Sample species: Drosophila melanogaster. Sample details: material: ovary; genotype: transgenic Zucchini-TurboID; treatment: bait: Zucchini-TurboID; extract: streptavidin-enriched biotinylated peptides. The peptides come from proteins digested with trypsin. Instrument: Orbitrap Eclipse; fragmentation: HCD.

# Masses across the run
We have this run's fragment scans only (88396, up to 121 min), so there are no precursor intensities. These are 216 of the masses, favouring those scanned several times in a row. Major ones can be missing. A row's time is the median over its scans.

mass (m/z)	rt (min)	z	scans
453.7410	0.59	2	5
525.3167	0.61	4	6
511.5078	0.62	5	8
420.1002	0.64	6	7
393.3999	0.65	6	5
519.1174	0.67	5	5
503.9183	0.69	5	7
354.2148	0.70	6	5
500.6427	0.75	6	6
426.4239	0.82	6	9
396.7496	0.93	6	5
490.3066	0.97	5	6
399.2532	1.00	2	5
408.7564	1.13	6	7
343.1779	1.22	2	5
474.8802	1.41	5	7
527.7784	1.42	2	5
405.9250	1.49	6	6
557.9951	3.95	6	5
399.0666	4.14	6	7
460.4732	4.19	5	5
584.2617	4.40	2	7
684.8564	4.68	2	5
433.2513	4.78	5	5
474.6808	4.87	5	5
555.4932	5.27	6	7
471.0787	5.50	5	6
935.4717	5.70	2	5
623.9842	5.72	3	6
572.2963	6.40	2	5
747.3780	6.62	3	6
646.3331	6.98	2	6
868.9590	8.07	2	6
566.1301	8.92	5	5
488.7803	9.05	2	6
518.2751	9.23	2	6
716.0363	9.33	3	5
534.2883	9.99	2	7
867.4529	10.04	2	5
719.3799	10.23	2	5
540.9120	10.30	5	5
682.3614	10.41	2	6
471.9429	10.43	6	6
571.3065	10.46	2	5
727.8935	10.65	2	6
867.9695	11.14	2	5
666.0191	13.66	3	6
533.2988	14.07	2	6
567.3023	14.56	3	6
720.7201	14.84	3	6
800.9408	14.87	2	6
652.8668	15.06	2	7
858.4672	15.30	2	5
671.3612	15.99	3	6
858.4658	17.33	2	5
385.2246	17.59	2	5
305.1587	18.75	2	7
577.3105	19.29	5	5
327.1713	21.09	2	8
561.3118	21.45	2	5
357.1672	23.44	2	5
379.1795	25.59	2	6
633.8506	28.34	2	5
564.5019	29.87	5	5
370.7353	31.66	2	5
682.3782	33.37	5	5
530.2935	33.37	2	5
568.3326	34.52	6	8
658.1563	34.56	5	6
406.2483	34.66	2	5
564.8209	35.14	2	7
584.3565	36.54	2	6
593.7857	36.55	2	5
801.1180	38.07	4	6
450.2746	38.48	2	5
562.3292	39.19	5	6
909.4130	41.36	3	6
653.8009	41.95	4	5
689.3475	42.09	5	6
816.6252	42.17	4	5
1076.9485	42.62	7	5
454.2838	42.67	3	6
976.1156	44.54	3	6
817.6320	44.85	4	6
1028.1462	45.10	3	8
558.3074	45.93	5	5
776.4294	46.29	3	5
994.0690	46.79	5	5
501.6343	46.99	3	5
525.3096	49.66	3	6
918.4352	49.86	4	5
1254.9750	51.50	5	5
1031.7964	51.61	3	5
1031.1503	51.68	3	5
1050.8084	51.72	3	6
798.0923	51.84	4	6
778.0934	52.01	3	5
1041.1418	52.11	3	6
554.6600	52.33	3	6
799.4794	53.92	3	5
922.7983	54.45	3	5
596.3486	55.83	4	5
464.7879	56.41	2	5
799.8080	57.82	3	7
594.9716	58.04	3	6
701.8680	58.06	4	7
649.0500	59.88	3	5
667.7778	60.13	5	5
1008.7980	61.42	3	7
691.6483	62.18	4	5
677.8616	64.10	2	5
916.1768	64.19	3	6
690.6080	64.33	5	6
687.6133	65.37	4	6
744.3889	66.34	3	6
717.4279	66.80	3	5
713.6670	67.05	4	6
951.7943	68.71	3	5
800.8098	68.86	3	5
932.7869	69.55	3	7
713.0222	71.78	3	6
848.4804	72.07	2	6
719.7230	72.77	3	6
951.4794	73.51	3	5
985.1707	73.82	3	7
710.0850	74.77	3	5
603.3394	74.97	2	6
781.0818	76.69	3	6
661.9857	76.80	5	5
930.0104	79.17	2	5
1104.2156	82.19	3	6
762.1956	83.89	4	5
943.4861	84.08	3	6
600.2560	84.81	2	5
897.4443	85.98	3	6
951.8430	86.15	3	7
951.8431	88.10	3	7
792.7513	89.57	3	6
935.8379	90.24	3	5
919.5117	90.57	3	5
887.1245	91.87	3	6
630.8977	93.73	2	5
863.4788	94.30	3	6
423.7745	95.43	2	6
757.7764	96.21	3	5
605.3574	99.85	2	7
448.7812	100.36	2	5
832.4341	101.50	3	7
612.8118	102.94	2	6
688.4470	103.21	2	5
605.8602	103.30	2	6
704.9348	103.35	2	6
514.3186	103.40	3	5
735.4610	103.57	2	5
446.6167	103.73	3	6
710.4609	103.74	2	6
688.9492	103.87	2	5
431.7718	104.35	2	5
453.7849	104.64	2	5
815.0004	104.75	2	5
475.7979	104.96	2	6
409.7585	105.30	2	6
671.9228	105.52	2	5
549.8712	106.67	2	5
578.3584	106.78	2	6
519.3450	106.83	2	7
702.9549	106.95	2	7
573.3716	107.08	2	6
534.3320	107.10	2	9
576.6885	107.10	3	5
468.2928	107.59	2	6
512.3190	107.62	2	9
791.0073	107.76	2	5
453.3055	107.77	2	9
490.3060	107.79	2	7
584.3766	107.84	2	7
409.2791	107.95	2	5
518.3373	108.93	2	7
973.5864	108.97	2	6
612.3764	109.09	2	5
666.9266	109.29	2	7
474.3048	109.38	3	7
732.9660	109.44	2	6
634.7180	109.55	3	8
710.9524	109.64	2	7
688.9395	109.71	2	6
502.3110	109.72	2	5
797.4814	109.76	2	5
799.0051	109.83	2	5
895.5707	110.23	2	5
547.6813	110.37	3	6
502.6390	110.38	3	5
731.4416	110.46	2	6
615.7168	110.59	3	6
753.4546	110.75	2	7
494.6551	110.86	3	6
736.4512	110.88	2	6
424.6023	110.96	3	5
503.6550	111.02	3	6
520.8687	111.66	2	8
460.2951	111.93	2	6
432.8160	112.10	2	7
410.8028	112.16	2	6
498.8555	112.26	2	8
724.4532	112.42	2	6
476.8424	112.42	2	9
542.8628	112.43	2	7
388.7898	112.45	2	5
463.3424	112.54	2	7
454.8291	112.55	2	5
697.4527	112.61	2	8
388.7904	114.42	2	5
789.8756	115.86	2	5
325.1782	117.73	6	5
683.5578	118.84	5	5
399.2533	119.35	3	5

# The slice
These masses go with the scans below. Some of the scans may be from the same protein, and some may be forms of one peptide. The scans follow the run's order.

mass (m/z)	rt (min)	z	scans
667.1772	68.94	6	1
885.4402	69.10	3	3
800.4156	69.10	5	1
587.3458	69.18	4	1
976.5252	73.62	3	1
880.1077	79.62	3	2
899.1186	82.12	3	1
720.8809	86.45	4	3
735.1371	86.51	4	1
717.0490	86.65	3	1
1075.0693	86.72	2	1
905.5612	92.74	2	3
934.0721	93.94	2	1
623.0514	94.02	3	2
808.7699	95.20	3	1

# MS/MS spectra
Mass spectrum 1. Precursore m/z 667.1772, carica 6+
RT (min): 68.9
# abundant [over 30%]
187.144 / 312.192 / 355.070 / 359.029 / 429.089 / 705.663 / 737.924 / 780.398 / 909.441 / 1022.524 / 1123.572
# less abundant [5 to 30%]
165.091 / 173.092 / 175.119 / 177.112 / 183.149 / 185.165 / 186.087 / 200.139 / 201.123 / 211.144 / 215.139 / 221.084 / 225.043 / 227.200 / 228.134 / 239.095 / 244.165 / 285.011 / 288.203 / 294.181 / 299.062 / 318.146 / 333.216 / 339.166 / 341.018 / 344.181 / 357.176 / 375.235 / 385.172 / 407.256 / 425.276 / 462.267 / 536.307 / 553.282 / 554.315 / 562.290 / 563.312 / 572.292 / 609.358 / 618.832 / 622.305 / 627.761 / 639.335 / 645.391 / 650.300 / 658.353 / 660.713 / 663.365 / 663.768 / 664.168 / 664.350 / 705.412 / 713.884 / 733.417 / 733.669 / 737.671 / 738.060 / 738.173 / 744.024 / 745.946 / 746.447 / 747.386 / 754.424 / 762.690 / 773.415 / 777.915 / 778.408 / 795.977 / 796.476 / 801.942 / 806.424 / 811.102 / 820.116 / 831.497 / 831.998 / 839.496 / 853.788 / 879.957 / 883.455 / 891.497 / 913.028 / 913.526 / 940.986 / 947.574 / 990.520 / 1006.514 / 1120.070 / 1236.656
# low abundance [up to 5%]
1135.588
Assignments: 1123.572 y29³⁺ | 187.144 a2 | 215.139 b2 | 940.986 b16²⁺ | 563.312 y5 | 288.203 y2 | 806.424 y15²⁺ | 990.520 b17²⁺ | 883.455 b8-NH3 | 462.267 y4 | 778.408 y7 | 1120.070 b19²⁺ | 1006.514 y9 | 572.292 y10²⁺ | 713.884 y13²⁺ | 879.957 y16²⁺ | 664.350 y12²⁺ | 375.235 y3 | 777.915 y14²⁺ | 664.168 parent-NH3⁶⁺ | 175.119 y1
Possible identities:
  TLLSDVDRPHPKYNLMVMQFGQVLAHDISQTSSIR with an M+1 precursor - 50%
  TLLSDVDRPHPKYNLMVMQ(deam)FGQVLAHDISQTSSIR - 45%
A deamidated peptide is hard to tell from a heavier isotope of the unmodified one.

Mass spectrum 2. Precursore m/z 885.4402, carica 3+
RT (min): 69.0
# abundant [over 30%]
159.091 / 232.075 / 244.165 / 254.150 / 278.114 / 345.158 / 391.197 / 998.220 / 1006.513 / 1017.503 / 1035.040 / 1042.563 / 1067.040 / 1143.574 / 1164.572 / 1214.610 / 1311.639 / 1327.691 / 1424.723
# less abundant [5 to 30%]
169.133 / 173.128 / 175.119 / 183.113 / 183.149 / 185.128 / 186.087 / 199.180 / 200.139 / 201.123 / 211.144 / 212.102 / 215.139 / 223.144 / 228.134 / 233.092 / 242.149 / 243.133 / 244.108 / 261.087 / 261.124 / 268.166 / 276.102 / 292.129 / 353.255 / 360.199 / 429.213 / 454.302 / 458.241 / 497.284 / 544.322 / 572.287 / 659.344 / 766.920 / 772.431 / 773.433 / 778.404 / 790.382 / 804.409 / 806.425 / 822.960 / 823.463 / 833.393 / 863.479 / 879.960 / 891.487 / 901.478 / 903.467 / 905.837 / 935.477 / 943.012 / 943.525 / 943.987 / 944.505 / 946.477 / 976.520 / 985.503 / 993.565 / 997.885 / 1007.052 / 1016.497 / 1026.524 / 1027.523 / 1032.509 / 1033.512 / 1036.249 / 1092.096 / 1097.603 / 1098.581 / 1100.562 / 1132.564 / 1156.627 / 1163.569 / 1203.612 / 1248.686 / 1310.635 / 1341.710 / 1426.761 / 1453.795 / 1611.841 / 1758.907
Assignments: 278.114 b2 | 1017.503 y18²⁺ | 391.197 b3 | 1214.610 y11 | 1143.574 y10 | 1327.691 y12 | 1006.513 y9 | 1067.040 y19²⁺ | 1035.040 y19-CH4SO²⁺ | 891.487 y8 | 778.404 y7 | 1132.564 y20²⁺ | 175.119 y1 | 806.425 y15²⁺ | 879.960 y16²⁺ | 985.503 y18-CH4SO²⁺ | 943.987 y17²⁺ | 1100.562 y20-CH4SO²⁺ | 935.477 y17-NH3²⁺ | 1611.841 y15 | 1426.761 y13 | 572.287 y10²⁺ | 1758.907 y16 | 261.087 b2-NH3
Possible identities:
  YNLMVM(ox)QFGQVLAHDISQTSSIR - 99%
Probable co-eluting peptide: AC(cam)LIFFDEIDAIGGAR (2+), giving 232.075 b2 | 345.158 b3 | 360.199 y4 | 458.241 b4 | 544.322 y6 | 659.344 y7 | 772.431 y8 | 901.478 y9 | 1016.497 y10 | 1163.569 y11 | 1310.635 y12

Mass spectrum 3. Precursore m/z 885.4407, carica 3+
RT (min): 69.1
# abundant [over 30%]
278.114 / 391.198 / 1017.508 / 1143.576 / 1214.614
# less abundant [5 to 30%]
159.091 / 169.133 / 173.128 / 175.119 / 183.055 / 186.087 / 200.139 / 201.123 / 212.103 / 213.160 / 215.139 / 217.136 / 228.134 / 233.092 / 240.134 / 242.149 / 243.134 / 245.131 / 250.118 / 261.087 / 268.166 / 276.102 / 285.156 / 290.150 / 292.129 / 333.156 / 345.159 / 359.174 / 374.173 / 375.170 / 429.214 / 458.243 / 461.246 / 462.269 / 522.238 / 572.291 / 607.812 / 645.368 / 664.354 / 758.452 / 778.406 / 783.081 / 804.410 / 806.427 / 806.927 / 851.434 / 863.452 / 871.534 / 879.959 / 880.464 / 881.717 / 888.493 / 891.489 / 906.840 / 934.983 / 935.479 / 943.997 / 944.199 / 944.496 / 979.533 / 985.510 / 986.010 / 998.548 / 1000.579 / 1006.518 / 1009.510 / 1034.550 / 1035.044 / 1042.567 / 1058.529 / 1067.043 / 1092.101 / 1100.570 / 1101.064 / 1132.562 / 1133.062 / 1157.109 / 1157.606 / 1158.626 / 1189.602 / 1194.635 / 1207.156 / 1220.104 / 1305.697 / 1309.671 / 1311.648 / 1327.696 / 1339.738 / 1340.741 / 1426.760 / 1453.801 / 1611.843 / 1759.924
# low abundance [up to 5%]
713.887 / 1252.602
Same precursor as scan 2 and at about the same time. The peaks in common include that scan's y13, y15, y15²⁺, y16²⁺, y17²⁺, y18²⁺, y19²⁺ and y20²⁺.
Assignments: 278.114 b2 | 391.198 b3 | 1143.576 y10 | 1214.614 y11 | 1017.508 y18²⁺ | 1327.696 y12 | 1006.518 y9 | 778.406 y7 | 891.489 y8 | 880.464 y16²⁺+i | 986.010 y18-CH4SO²⁺+i | 1067.043 y19²⁺ | 806.927 y15²⁺+i | 1133.062 y20²⁺+i | 1035.044 y19-CH4SO²⁺ | 175.119 y1 | 806.427 y15²⁺ | 1611.843 y15 | 879.959 y16²⁺ | 1426.760 y13 | 935.479 y17-NH3²⁺ | 985.510 y18-CH4SO²⁺ | 944.496 y17²⁺+i | 276.102 int M(ox)Q | 261.087 b2-NH3 | 228.134 int NL | 245.131 int LM | 217.136 int LM-CO | 572.291 y10²⁺ | 250.118 a2 | 1132.562 y20²⁺ | 374.173 b3-NH3 | 200.139 int NL-CO | 186.087 int GQ | 934.983 y17-H2O²⁺ | 943.997 y17²⁺ | 458.243 int NLMV | 375.170 int VM(ox)Q | 607.812 y11²⁺ | 359.174 int NLM | 285.156 int GQV | 173.128 int IS-CO | 201.123 int IS | 213.160 int VL | 522.238 b4 | 462.269 y4 | 333.156 int QFG | 1058.529 y19-NH3²⁺ | 664.354 y12²⁺ | 1100.570 y20-CH4SO²⁺ | 713.887 y13²⁺
Possible identities:
  YNLMVM(ox)QFGQVLAHDISQTSSIR - 99%

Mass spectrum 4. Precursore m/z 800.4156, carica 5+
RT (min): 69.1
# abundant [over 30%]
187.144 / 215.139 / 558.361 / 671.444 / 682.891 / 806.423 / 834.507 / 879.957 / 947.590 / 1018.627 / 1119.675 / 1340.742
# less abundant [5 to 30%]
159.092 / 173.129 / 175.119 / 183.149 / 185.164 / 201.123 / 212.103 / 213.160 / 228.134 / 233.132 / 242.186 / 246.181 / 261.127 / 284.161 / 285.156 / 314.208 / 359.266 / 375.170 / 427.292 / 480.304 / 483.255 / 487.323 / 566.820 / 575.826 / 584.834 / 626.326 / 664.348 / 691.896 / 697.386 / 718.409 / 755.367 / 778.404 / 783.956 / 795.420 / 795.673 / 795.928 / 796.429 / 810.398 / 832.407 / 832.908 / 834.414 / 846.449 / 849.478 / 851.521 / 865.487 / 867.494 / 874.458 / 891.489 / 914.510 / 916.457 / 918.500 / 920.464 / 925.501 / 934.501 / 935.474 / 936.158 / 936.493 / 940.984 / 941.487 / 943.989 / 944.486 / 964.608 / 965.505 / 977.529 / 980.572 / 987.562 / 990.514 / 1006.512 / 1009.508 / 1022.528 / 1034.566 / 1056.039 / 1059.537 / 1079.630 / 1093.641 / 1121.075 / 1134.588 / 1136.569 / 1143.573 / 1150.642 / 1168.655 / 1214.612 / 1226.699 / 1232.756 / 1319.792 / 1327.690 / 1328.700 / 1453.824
Assignments: 187.144 a2 | 215.139 b2 | 879.957 y16²⁺ | 806.423 y15²⁺ | 990.514 b17²⁺ | 941.487 b16²⁺+i | 314.208 int LLS | 1006.512 y9 | 1214.612 y11 | 940.984 b16²⁺ | 1143.573 y10 | 778.404 y7 | 1009.508 y18²⁺ | 935.474 y17-NH3²⁺ | 944.486 y17²⁺+i | 1134.588 b10 | 664.348 y12²⁺ | 1328.700 y12+i | 1327.690 y12 | 874.458 y8-NH3 | 943.989 y17²⁺ | 1056.039 b18²⁺ | 285.156 int GQV | 175.119 y1 | 891.489 y8
Possible identities:
  TLLSDVDRPHPKYNLMVMQFGQVLAHDISQTSSIR with an M+1 precursor - 90%

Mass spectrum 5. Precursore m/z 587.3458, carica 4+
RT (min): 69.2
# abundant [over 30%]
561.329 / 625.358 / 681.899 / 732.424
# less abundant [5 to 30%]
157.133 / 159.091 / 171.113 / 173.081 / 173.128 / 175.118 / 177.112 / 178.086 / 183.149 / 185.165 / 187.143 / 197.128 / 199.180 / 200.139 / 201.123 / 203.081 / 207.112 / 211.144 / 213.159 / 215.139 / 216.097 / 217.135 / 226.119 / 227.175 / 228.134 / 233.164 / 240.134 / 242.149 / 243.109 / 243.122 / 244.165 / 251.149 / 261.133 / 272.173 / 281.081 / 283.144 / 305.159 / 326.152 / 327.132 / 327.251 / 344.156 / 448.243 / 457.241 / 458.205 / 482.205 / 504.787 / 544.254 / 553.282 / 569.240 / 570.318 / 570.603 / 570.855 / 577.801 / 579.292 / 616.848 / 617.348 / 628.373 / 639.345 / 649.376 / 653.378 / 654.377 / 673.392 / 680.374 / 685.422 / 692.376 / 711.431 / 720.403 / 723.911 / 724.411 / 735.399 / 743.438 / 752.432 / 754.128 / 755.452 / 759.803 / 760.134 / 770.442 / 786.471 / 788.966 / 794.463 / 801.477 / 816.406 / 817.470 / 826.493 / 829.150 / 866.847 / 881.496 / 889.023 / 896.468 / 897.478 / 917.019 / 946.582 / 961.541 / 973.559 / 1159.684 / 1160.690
Assignments: 732.424 y12²⁺ | 625.358 y10²⁺ | 681.899 y11²⁺ | 561.329 y9²⁺ | 788.966 y13²⁺ | 889.023 y15²⁺ | 175.118 y1 | 504.787 y8²⁺ | 457.241 b4 | 639.345 b6-H2O | 770.442 b7 | 216.097 b2 | 724.411 y12-NH3²⁺+i | 617.348 y10-NH3²⁺+i | 327.132 b3-NH3 | 344.156 b3 | 616.848 y10-NH3²⁺ | 673.392 y11-NH3²⁺ | 752.432 b7-H2O | 723.911 y12-NH3²⁺ | 570.318 b5 | 448.243 y7²⁺
Possible identities:
  TNQIISLITLQILLAREHNR - 99%

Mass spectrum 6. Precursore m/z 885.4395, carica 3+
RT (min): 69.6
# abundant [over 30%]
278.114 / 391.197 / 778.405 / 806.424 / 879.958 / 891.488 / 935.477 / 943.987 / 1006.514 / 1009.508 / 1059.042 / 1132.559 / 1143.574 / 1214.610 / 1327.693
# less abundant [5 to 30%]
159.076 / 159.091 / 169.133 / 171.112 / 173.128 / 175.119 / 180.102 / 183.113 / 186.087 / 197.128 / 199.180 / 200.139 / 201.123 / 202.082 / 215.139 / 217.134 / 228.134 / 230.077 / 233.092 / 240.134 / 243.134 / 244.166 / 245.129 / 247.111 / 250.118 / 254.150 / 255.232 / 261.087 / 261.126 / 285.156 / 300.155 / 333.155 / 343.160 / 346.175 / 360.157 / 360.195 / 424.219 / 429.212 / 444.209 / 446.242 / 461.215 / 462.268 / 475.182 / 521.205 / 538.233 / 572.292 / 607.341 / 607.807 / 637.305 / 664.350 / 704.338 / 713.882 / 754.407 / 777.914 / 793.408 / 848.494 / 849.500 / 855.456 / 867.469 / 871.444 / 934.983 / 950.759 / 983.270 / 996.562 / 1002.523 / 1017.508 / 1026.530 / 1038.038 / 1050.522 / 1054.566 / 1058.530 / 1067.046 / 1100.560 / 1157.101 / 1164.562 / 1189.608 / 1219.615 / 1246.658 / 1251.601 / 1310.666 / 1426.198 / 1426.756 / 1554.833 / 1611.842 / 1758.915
Same precursor as scan 2. A modification may sit on another residue here, which would move the fragments between the two sites. The peaks in common include scan 2's y12, y13, y15, y15²⁺, y16, y16²⁺, y17²⁺ and y20²⁺.
Assignments: 278.114 b2 | 1143.574 y10 | 1214.610 y11 | 1009.508 y18²⁺ | 1327.693 y12 | 1059.042 y19²⁺ | 391.197 b3 | 935.477 y17-NH3²⁺ | 879.958 y16²⁺ | 778.405 y7 | 1006.514 y9 | 806.424 y15²⁺ | 943.987 y17²⁺ | 1132.559 y20²⁺ | 891.488 y8 | 1426.756 y13 | 175.119 y1 | 1611.842 y15 | 572.292 y10²⁺ | 538.233 b4 | 261.126 int LM(ox) | 1310.666 y12-NH3 | 664.350 y12²⁺ | 1758.915 y16 | 228.134 int NL | 1100.560 y20-CH4SO²⁺ | 250.118 a2 | 637.305 b5 | 200.139 int NL-CO | 607.807 y11²⁺ | 360.195 int LM(ox)V | 201.123 int IS | 173.128 int IS-CO | 261.087 b2-NH3 | 1050.522 y19-NH3²⁺ | 285.156 int GQV | 444.209 int DISQ | 521.205 b4-NH3 | 247.111 int M(ox)V | 183.113 int IS-H2O | 462.268 y4 | 186.087 int GQ | 777.914 y14²⁺ | 713.882 y13²⁺ | 934.983 y17-H2O²⁺ | 704.338 b6-CH4SO | 871.444 y16-NH3²⁺ | 1554.833 y14 | 333.155 int QFG | 461.215 int QFGQ
Possible identities:
  YNLM(ox)VMQFGQVLAHDISQTSSIR - 99%

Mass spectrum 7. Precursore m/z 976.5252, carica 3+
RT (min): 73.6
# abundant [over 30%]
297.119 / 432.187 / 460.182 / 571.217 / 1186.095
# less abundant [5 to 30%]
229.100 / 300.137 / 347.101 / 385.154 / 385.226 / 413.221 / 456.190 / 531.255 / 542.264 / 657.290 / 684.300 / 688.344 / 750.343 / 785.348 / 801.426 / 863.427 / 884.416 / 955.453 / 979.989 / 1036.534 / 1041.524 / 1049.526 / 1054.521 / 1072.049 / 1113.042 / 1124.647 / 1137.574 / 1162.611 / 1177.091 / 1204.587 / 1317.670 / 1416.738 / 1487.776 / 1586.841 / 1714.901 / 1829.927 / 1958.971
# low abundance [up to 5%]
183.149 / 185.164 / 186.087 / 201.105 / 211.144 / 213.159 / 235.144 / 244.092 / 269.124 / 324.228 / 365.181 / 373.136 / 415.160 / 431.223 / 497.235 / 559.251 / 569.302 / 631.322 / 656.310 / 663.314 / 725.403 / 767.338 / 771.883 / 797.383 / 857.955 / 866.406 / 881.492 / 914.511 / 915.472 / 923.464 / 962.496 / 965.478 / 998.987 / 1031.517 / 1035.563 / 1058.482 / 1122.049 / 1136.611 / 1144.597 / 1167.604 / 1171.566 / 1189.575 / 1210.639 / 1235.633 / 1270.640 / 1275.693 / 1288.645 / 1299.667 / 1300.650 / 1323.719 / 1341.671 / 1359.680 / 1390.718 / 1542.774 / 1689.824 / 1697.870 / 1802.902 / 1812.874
Assignments: 1124.647 y10 | 688.344 y6 | 801.426 y7 | 631.322 y5 | 1802.902 b15 | 213.159 b2 | 1136.611 b10 | 914.511 y8 | 1035.563 b9 | 1390.718 b24²⁺ | 185.164 a2 | 1689.824 b14 | 771.883 b13²⁺ | 1299.667 b11
Possible identities:
  IVIAEMQHITYNEFLPIIIGPQQMK with an M+1 precursor - 90%

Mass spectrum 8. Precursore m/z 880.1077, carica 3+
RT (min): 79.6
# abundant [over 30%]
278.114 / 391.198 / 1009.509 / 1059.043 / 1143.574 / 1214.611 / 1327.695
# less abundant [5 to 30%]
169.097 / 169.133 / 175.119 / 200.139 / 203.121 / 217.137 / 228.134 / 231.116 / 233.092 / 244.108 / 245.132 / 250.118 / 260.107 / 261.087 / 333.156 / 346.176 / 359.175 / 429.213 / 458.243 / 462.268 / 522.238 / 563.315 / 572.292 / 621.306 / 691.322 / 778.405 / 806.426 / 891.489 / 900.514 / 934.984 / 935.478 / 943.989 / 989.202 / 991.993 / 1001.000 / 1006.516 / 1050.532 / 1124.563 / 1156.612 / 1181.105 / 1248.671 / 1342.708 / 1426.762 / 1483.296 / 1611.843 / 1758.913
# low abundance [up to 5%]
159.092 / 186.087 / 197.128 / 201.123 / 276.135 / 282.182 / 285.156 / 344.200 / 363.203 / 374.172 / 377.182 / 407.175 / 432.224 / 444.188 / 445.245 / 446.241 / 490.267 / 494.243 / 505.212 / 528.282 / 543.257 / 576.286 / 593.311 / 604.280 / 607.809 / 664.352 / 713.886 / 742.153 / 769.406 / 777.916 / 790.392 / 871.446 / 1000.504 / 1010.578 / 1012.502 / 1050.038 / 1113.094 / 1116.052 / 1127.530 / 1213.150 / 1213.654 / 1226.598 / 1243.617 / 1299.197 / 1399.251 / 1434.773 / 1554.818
Compared with scan 6, this peptide measures about 16.00 Da lighter. Shared peaks include scan 6's y14, y14²⁺, y15, y15²⁺, y16, y17²⁺, y18²⁺ and y19²⁺. Shifted by that mass, divided by the ion's charge: that scan's b4 to 522.238, b5 to 621.306, y20²⁺ to 1124.563.
Assignments: 278.114 b2 | 1009.509 y18²⁺ | 391.198 b3 | 1143.574 y10 | 1214.611 y11 | 1327.695 y12 | 1059.043 y19²⁺ | 1124.563 y20²⁺ | 1006.516 y9 | 935.478 y17-NH3²⁺ | 778.405 y7 | 806.426 y15²⁺ | 891.489 y8 | 1426.762 y13 | 1611.843 y15 | 943.989 y17²⁺ | 1181.105 y21²⁺ | 359.175 int NLM | 261.087 b2-NH3 | 1758.913 y16 | 522.238 b4 | 934.984 y17-H2O²⁺ | 175.119 y1 | 245.132 int LM | 260.107 int MQ | 458.243 int NLMV | 563.315 y5 | 250.118 a2 | 1050.532 y19-NH3²⁺ | 572.292 y10²⁺ | 333.156 int QFG | 462.268 y4 | 228.134 int NL | 1001.000 y18-NH3²⁺ | 200.139 int NL-CO | 231.116 int MV | 217.137 int LM-CO | 621.306 b5 | 203.121 int MV-CO | 494.243 a4 | 713.886 y13²⁺ | 1554.818 y14 | 1116.052 y20-NH3²⁺ | 604.280 b5-NH3 | 664.352 y12²⁺ | 344.200 int LMV | 505.212 b4-NH3 | 769.406 y14-NH3²⁺ | 593.311 a5 | 607.809 y11²⁺ | 1000.504 y18-H2O²⁺ | 1050.038 y19-H2O²⁺ | 432.224 int FGQV | 777.916 y14²⁺ | 285.156 int GQV | 186.087 int GQ | 407.175 int MQF | 871.446 y16-NH3²⁺ | 276.135 int QF | 363.203 a3 | 374.172 b3-NH3 | 201.123 int IS
Possible identities:
  YNLMVMQFGQVLAHDISQTSSIR - 99%

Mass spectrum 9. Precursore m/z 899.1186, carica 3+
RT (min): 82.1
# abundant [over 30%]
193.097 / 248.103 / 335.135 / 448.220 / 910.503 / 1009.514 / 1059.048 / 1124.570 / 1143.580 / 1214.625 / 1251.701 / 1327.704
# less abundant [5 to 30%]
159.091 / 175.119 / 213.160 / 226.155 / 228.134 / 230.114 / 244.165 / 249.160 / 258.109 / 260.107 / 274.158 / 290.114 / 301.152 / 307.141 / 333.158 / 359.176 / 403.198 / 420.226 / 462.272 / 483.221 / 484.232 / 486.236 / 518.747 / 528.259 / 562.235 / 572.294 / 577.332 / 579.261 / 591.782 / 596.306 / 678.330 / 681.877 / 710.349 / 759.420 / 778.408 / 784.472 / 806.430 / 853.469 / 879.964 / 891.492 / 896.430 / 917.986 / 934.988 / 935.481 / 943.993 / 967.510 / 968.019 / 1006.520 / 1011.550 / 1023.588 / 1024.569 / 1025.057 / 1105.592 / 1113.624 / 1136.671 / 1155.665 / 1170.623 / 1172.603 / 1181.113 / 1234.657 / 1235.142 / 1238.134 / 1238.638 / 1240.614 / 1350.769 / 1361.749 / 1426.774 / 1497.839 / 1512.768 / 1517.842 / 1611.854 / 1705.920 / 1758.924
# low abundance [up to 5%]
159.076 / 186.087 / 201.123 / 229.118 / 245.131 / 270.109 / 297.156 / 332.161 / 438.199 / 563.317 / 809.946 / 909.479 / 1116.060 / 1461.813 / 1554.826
Against scan 8, this peptide measures about 57.03 Da heavier. Recurring here: that scan's y15, y15²⁺, y16, y17²⁺, y18²⁺, y19²⁺, y20²⁺ and y21²⁺. Shifted by that mass: that scan's b3 to 448.220, b4 to 579.261, b5 to 678.330.
Assignments: 335.135 b2 | 448.220 b3 | 193.097 a1 | 1009.514 y18²⁺ | 1327.704 y12 | 1143.580 y10 | 1214.625 y11 | 1059.048 y19²⁺ | 1124.570 y20²⁺ | 1006.520 y9 | 891.492 y8 | 579.261 b4 | 778.408 y7 | 879.964 y16²⁺ | 1181.113 y21²⁺ | 806.430 y15²⁺ | 1611.854 y15 | 943.993 y17²⁺ | 1426.774 y13 | 935.481 y17-NH3²⁺ | 1758.924 y16 | 175.119 y1 | 934.988 y17-H2O²⁺ | 1238.638 y22²⁺+i | 1172.603 y21-NH3²⁺ | 359.176 int NLM | 678.330 b5 | 260.107 int MQ | 420.226 a3 | 562.235 b4-NH3 | 462.272 y4 | 333.158 int QFG | 1238.134 y22²⁺ | 572.294 y10²⁺ | 230.114 int QT | 228.134 int NL | 213.160 int VL | 307.141 a2 | 186.087 int GQ | 229.118 int DI | 245.131 int LM | 1116.060 y20-NH3²⁺ | 201.123 int IS | 563.317 y5 | 1554.826 y14
Possible identities:
  (cam)-YNLMVMQFGQVLAHDISQTSSIR - 80%

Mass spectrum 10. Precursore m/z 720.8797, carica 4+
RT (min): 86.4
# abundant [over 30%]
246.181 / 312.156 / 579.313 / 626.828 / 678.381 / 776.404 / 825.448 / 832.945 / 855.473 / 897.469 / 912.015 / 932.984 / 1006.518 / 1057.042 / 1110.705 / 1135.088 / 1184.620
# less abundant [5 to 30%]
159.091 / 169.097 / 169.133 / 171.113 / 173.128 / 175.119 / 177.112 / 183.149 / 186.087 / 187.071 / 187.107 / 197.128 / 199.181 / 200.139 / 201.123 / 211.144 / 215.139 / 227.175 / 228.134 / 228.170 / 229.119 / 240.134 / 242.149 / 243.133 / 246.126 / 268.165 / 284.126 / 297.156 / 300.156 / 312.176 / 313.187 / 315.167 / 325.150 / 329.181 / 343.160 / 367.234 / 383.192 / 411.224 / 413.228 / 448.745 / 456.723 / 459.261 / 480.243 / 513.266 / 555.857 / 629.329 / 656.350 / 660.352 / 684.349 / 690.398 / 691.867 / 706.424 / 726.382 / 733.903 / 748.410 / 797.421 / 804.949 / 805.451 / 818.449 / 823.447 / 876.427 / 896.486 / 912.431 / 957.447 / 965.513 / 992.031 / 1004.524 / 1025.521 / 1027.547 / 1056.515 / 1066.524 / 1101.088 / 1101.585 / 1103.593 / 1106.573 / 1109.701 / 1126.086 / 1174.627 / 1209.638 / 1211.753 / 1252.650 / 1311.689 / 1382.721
Assignments: 1135.088 y20²⁺ | 1057.042 y18²⁺ | 932.984 y16²⁺ | 897.469 y15²⁺ | 776.404 y13²⁺ | 1006.518 y17²⁺ | 626.828 y10²⁺ | 1184.620 y21²⁺ | 832.945 y14²⁺ | 171.113 b2 | 175.119 y1 | 1106.573 y19²⁺ | 1311.689 b14-H2O | 513.266 b6 | 343.160 int VEGG | 684.349 y11²⁺ | 1126.086 y20-H2O²⁺ | 313.187 int GGVV | 480.243 y12³⁺ | 300.156 b3 | 1252.650 y10
Possible identities:
  AVEGGVVGVTFAEIIADQFARFKQGDR - 99%

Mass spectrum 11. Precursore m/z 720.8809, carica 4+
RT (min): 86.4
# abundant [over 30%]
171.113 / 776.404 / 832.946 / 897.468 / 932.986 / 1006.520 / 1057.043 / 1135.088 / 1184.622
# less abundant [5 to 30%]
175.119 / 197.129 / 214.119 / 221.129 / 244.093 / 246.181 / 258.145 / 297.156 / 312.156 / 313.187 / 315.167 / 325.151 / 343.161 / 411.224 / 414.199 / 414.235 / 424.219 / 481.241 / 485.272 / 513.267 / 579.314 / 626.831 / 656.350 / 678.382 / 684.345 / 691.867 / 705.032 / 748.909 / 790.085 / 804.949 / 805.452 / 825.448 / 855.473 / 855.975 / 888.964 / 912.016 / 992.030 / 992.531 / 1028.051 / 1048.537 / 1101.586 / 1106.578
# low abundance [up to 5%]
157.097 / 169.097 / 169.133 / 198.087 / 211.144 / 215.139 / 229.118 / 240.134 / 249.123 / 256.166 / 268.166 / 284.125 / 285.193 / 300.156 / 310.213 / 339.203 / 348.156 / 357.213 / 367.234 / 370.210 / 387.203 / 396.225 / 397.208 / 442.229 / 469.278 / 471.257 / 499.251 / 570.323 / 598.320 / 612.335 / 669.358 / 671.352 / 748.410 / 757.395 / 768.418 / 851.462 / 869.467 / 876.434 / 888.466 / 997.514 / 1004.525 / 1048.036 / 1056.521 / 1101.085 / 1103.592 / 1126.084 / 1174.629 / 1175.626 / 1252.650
The same precursor as scan 10 and at about the same time. Recurring here: that scan's y14²⁺, y15²⁺, y16²⁺, y17²⁺, y18²⁺, y19²⁺, y20²⁺ and y21²⁺.
Assignments: 1135.088 y20²⁺ | 1057.043 y18²⁺ | 932.986 y16²⁺ | 776.404 y13²⁺ | 897.468 y15²⁺ | 1006.520 y17²⁺ | 1184.622 y21²⁺ | 832.946 y14²⁺ | 171.113 b2 | 626.831 y10²⁺ | 1106.578 y19²⁺ | 175.119 y1 | 343.161 int VEGG | 214.119 int GGV | 684.345 y11²⁺ | 513.267 b6 | 244.093 int DQ | 313.187 int GGVV | 414.199 b5 | 221.129 int TF-CO | 1048.537 y18-NH3²⁺ | 485.272 a6 | 258.145 int GVT | 790.085 y21³⁺ | 705.032 y18³⁺ | 249.123 int TF | 1126.084 y20-H2O²⁺ | 612.335 b7 | 851.462 b10-H2O | 1175.626 y21-H2O²⁺ | 300.156 b3 | 256.166 int GVV | 1252.650 y10 | 229.118 int VE | 1048.036 y18-H2O²⁺ | 768.418 b9 | 157.097 int GV | 357.213 int VGVT | 348.156 int FAE | 240.134 int GVT-H2O | 869.467 b10 | 997.514 y17-H2O²⁺ | 669.358 b8 | 671.352 y17³⁺
Possible identities:
  AVEGGVVGVTFAEIIADQFARFKQGDR - 99%

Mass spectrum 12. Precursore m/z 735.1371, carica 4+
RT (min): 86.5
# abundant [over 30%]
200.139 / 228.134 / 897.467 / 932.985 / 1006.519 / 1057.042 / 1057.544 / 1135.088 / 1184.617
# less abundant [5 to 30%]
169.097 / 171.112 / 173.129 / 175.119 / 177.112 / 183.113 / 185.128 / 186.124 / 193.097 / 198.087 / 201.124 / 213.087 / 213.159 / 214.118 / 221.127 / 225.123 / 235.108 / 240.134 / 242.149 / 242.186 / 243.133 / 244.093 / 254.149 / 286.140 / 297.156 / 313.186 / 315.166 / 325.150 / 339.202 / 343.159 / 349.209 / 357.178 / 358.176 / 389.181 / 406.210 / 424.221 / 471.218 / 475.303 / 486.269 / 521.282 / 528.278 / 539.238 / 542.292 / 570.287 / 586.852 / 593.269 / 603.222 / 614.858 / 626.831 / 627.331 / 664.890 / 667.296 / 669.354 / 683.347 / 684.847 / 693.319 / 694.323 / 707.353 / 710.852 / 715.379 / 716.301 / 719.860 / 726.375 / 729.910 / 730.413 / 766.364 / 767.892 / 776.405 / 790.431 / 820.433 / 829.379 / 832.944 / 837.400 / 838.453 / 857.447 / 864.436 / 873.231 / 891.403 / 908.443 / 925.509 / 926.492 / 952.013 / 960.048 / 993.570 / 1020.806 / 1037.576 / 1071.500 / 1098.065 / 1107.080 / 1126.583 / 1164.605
Against scan 11, the neutral mass is about 57.02 Da heavier. Recurring here: that scan's y13²⁺, y14²⁺, y15²⁺, y16²⁺, y17²⁺, y18²⁺, y20²⁺ and y21²⁺. Moved by the same mass: scan 11's b2 to 228.134, b3 to 357.178, b5 to 471.218, b6 to 570.287, b7 to 669.354.
Assignments: 200.139 a2 | 1057.544 y18²⁺+i | 1135.088 y20²⁺ | 1057.042 y18²⁺ | 897.467 y15²⁺ | 932.985 y16²⁺ | 1006.519 y17²⁺ | 228.134 b2 | 1184.617 y21²⁺ | 175.119 y1 | 776.405 y13²⁺ | 719.860 y12²⁺ | 570.287 b6 | 832.944 y14²⁺ | 343.159 int VEGG | 357.178 b3 | 627.331 y10²⁺+i | 471.218 b5 | 726.375 b8 | 201.124 int VT | 669.354 b7 | 626.831 y10²⁺ | 214.118 int GGV | 286.140 int VEG | 183.113 int VT-H2O | 1126.583 b12-H2O | 244.093 int DQ | 542.292 a6 | 710.852 y12-H2O²⁺ | 767.892 y13-NH3²⁺ | 185.128 int IA | 1098.065 y19-NH3²⁺ | 173.129 int VT-CO | 926.492 b10 | 313.186 int GGVV | 225.123 int EI-H2O | 243.133 int EI
Possible identities:
  (cam)-AVEGGVVGVTFAEIIADQFARFKQGDR - 70%

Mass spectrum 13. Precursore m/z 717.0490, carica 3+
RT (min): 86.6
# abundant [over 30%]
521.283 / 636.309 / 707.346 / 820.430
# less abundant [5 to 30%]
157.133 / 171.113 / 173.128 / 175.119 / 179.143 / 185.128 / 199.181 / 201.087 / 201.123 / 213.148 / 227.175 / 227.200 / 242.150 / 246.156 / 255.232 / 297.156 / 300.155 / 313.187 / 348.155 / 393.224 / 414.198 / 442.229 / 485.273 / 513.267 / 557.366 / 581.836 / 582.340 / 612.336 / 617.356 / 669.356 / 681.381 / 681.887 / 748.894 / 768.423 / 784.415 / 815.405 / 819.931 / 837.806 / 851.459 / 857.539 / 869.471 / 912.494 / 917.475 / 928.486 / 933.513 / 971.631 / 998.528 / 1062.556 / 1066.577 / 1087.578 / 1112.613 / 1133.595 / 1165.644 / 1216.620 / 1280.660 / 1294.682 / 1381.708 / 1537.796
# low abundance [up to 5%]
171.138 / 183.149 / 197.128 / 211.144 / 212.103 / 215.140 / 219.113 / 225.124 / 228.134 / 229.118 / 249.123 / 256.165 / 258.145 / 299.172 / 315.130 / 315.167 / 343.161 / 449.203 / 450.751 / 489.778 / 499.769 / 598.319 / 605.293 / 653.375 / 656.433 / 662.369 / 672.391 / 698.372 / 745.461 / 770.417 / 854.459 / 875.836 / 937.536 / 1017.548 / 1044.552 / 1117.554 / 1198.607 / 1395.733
Relative to scan 10, the neutral mass is about 731.36 Da lighter. The peaks in common include scan 10's b2, b3, b6 and y1. Moved by the same mass: that scan's y10 to 521.283 (y4 here).
Assignments: 820.430 y7 | 707.346 y6 | 636.309 y5 | 521.283 y4 | 933.513 y8 | 1062.556 y9 | 173.128 int VT-CO | 513.267 b6 | 171.113 b2 | 1133.595 y10 | 1216.620 b13 | 768.423 b9 | 175.119 y1 | 1381.708 y12 | 157.133 int IA-CO | 1280.660 y11 | 851.459 b10-H2O | 669.356 b8 | 185.128 int IA | 201.087 int AE | 201.123 int VT | 246.156 y2 | 612.336 b7 | 869.471 b10 | 1087.578 b12 | 414.198 b5 | 227.175 int II | 199.181 int II-CO | 300.155 b3 | 1537.796 y14 | 393.224 y3 | 348.155 int FAE | 313.187 int GGVV | 485.273 a6 | 998.528 b11-H2O | 343.161 int VEGG | 449.203 int TFAE | 249.123 int TF | 315.130 int ADQ | 256.165 int GVV | 258.145 int GVT | 229.118 int VE | 219.113 int FA | 1044.552 y9-H2O | 1198.607 b13-H2O
Possible identities:
  AVEGGVVGVTFAEIIADQFAR - 99%

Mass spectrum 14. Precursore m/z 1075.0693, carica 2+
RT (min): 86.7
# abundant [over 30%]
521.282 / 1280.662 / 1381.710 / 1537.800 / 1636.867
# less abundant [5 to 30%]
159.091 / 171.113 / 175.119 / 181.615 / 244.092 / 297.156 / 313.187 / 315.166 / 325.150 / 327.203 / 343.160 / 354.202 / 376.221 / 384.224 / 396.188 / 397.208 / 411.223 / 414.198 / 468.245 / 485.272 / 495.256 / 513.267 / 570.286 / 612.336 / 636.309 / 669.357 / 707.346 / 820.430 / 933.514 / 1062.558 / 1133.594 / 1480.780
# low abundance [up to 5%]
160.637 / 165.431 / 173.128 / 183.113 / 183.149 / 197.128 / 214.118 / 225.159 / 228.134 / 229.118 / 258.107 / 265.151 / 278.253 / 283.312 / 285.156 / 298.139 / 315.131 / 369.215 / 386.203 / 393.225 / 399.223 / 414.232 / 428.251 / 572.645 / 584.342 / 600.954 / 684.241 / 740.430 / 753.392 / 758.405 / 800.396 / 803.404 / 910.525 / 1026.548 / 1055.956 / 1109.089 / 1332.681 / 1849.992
Same neutral mass as scan 13, in a different charge state and at about the same time. Shared peaks include scan 13's y6, y7, y8, y9, y10, y11, y12 and y14.
Assignments: 1537.800 y14 | 1381.710 y12 | 1636.867 y15 | 521.282 y4 | 1280.662 y11 | 414.198 b5 | 1133.594 y10 | 513.267 b6 | 485.272 a6 | 1480.780 y13 | 1062.558 y9 | 707.346 y6 | 820.430 y7 | 669.357 b8 | 933.514 y8 | 636.309 y5 | 343.160 int VEGG | 396.188 b5-H2O | 171.113 b2 | 175.119 y1 | 313.187 int GGVV | 244.092 int DQ | 495.256 b6-H2O | 612.336 b7 | 229.118 int VE | 315.131 int ADQ | 214.118 int GGV | 1849.992 y18 | 393.225 y3 | 386.203 a5 | 584.342 a7 | 803.404 y7-NH3
Possible identities:
  AVEGGVVGVTFAEIIADQFAR - 99%

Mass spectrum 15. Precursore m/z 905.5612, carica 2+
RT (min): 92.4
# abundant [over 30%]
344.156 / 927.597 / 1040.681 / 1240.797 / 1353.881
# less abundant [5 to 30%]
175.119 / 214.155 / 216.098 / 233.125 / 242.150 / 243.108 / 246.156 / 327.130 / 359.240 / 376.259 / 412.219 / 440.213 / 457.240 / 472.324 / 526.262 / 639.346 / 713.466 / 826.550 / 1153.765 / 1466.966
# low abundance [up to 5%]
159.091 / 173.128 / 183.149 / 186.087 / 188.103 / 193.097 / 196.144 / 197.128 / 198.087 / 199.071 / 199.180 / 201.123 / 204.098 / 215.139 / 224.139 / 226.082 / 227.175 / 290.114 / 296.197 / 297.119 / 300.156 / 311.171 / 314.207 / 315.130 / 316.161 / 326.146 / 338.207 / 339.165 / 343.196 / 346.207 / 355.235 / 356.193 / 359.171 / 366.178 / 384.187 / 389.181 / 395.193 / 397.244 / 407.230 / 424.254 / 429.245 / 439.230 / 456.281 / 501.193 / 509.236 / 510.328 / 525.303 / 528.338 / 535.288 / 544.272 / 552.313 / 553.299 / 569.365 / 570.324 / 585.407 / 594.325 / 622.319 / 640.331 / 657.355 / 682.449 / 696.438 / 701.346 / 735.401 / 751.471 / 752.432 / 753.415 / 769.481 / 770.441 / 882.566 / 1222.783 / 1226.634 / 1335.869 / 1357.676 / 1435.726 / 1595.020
Against scan 5, this peptide measures about 536.25 Da lighter. The peaks in common include that scan's b2, b3, b4, b5, b7 and y1.
Assignments: 1240.797 y11 | 1353.881 y12 | 1040.681 y9 | 344.156 b3 | 927.597 y8 | 1153.765 y10 | 1466.966 y13 | 457.240 b4 | 216.098 b2 | 713.466 y6 | 826.550 y7 | 359.240 y3 | 327.130 b3-NH3 | 242.150 int QI | 175.119 y1 | 243.108 int NQ | 472.324 y4 | 246.156 y2 | 639.346 b6-H2O | 440.213 b4-NH3 | 214.155 int QI-CO | 429.245 a4 | 585.407 y5 | 355.235 int QII | 570.324 b5 | 356.193 int NQI | 439.230 b4-H2O | 197.128 int IT-H2O | 326.146 b3-H2O | 456.281 int ITLQ | 1222.783 y11-H2O | 657.355 b6 | 752.432 b7-H2O | 1335.869 y12-H2O | 201.123 int IS | 640.331 b6-NH3 | 553.299 b5-NH3 | 770.441 b7 | 316.161 a3 | 296.197 int IIS-H2O | 1595.020 y14 | 199.180 int II-CO | 199.071 b2-NH3 | 343.196 int TLQ | 753.415 b7-NH3 | 314.207 int IIS | 173.128 int IS-CO | 198.087 b2-H2O | 227.175 int II | 696.438 y6-NH3 | 215.139 int IT | 552.313 b5-H2O | 188.103 a2
Possible identities:
  TNQIISLITLQILLAR - 99%

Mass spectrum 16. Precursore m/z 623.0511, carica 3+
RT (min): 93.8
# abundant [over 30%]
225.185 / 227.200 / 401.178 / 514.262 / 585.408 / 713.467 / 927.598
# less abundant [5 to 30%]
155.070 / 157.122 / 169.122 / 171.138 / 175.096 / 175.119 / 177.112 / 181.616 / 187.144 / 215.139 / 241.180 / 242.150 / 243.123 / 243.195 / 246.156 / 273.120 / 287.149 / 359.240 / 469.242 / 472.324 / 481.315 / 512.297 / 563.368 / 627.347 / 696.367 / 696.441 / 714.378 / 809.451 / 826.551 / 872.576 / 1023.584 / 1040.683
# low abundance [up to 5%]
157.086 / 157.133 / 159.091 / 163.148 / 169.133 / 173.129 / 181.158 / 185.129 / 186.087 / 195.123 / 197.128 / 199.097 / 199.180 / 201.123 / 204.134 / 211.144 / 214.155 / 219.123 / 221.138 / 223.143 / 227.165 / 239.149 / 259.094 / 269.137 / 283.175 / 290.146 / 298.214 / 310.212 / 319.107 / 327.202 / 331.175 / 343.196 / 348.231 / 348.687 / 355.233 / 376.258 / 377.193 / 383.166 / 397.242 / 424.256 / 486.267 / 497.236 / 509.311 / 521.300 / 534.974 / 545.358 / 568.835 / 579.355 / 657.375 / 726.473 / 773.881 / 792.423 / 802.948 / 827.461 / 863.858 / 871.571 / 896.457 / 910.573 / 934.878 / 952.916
Relative to scan 15, the neutral mass is about 57.02 Da heavier. The peaks in common include scan 15's y2, y3, y4, y5, y6, y7, y8 and y9. Shifted by that mass: scan 15's b2 to 273.120, b3 to 401.178, b4 to 514.262, b5 to 627.347, b6 to 714.378.
Assignments: 713.467 y6 | 927.598 y8 | 514.262 b4 | 585.408 y5 | 401.178 b3 | 696.367 b6-H2O | 826.551 y7 | 472.324 y4 | 627.347 b5 | 359.240 y3 | 809.451 b7-H2O | 187.144 int IT-CO | 242.150 int QI | 175.119 y1 | 1040.683 y9 | 696.441 y6-NH3 | 246.156 y2 | 1023.584 b9-H2O | 714.378 b6 | 273.120 b2 | 215.139 int IT | 197.128 int IT-H2O | 201.123 int IS | 343.196 int TLQ | 497.236 b4-NH3 | 910.573 y8-NH3 | 355.233 int QII | 157.133 int LA-CO | 486.267 a4 | 173.129 int IS-CO | 827.461 b7 | 185.129 int LA | 298.214 int LLA | 383.166 b3-H2O | 214.155 int QI-CO
Possible identities:
  (cam)-TNQIISLITLQILLAR - 70%

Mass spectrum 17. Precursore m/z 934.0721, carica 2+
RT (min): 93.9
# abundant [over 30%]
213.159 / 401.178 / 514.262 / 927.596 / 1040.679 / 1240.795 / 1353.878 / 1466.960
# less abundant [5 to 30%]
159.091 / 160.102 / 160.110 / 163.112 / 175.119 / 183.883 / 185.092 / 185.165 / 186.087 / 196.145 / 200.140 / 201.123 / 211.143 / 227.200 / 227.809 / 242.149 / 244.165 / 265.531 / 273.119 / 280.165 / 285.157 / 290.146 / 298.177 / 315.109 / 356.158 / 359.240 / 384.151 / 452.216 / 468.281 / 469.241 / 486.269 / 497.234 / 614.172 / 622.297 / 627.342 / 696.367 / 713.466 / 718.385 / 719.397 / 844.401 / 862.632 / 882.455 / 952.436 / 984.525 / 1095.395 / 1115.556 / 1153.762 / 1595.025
Compared with scan 15, the neutral mass is about 57.02 Da heavier. The peaks in common include scan 15's y6, y8, y9, y10, y11, y12, y13 and y14. Moved by the same mass: that scan's b2 to 273.119, b3 to 401.178, b4 to 514.262, b5 to 627.342.
Assignments: 1353.878 y12 | 401.178 b3 | 1240.795 y11 | 514.262 b4 | 1040.679 y9 | 927.596 y8 | 1466.960 y13 | 273.119 b2 | 1153.762 y10 | 384.151 b3-NH3 | 497.234 b4-NH3 | 242.149 int QI | 175.119 y1 | 486.269 a4 | 1595.025 y14 | 713.466 y6 | 359.240 y3 | 627.342 b5 | 696.367 b6-H2O | 201.123 int IS
Possible identities:
  (cam)-TNQIISLITLQILLAR - 60%

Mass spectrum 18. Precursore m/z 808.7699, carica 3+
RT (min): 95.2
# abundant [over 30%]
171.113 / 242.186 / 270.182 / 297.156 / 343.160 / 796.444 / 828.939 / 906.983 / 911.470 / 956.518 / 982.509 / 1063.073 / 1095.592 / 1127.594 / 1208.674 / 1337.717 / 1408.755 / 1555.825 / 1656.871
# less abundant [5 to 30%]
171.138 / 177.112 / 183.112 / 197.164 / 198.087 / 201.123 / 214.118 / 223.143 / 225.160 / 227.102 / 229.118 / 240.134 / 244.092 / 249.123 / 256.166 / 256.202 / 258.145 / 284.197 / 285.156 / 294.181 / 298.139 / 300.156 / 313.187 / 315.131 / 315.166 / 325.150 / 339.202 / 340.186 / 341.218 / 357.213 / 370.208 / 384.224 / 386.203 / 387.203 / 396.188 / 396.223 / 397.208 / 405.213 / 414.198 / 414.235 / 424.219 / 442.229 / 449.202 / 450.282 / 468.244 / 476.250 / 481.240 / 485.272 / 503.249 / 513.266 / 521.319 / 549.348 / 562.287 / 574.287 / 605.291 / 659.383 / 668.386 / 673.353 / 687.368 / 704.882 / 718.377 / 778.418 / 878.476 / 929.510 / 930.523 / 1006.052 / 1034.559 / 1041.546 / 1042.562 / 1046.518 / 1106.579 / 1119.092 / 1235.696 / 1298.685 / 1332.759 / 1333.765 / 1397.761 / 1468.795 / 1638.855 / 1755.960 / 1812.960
Relative to scan 13, the neutral mass is about 275.16 Da heavier. Recurring here: that scan's b2, b3, b5 and b6. Moved by the same mass: scan 13's y1 to 450.282 (y3 here), y2 to 521.319 (y4 here), y3 to 668.386 (y5 here), y4 to 796.444 (y6 here), y5 to 911.470 (y7 here).
Assignments: 906.983 y16²⁺ | 1095.592 y9 | 956.518 y17²⁺ | 982.509 y8 | 171.113 b2 | 1656.871 y14 | 1408.755 y12 | 1337.717 y11 | 796.444 y6 | 1063.073 y20²⁺ | 828.939 y14²⁺ | 1127.594 y21²⁺ | 1208.674 y10 | 911.470 y7 | 1555.825 y13 | 343.160 int VEGG | 1812.960 y16 | 485.272 a6 | 414.198 b5 | 244.092 int DQ | 214.118 int GGV | 878.476 y15²⁺ | 513.266 b6 | 521.319 y4 | 201.123 int VT | 778.418 y13²⁺ | 1034.559 y19²⁺ | 668.386 y5 | 300.156 b3 | 313.187 int GGVV | 240.134 int GVT-H2O | 1119.092 y21-NH3²⁺ | 450.282 y3 | 256.166 int GVV | 1006.052 y18²⁺ | 294.181 y2 | 183.112 int VT-H2O | 229.118 int VE | 449.202 int TFAE | 704.882 y12²⁺ | 258.145 int GVT | 396.188 b5-H2O | 405.213 int GVTF | 315.131 int ADQ | 357.213 int VGVT | 249.123 int TF | 386.203 a5 | 1638.855 y14-H2O
Possible identities:
  AVEGGVVGVTFAEIIADQFARFK - 99%

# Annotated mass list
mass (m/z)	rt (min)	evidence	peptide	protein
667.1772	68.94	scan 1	TLLSDVDRPHPKYNLMVMQFGQVLAHDISQTSSIR with an M+1 precursor (uncertain)	Pxt
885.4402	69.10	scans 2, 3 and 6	YNLM(ox)VMQFGQVLAHDISQTSSIR	Pxt
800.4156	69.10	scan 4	TLLSDVDRPHPKYNLMVMQFGQVLAHDISQTSSIR with an M+1 precursor	Pxt
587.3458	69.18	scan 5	TNQIISLITLQILLAREHNR	Pxt
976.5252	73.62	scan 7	IVIAEMQHITYNEFLPIIIGPQQMK with an M+1 precursor	Pxt
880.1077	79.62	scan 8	YNLMVMQFGQVLAHDISQTSSIR	Pxt
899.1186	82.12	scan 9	(cam)-YNLMVMQFGQVLAHDISQTSSIR (uncertain)	Pxt, if the peptide is right
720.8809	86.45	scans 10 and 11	AVEGGVVGVTFAEIIADQFARFKQGDR	Pxt
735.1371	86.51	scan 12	(cam)-AVEGGVVGVTFAEIIADQFARFKQGDR (uncertain)	Pxt, if the peptide is right
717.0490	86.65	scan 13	AVEGGVVGVTFAEIIADQFAR	Pxt
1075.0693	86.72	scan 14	AVEGGVVGVTFAEIIADQFAR	Pxt
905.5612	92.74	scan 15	TNQIISLITLQILLAR	Pxt
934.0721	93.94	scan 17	(cam)-TNQIISLITLQILLAR (uncertain)	Pxt, if the peptide is right
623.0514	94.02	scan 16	(cam)-TNQIISLITLQILLAR (uncertain)	Pxt, if the peptide is right
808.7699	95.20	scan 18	AVEGGVVGVTFAEIIADQFARFK	Pxt

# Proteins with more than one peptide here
- Scans 1, 2, 3, 4, 5, 6, 7, 8, 10, 11, 13, 14, 15 and 18: 8 peptides of Chorion peroxidase (Pxt, Q9VEG6). These scans cover residues 295-329, 465-484, 508-532 and 707-733 of its 809 residues. Scans 9, 12, 16 and 17 may belong here too.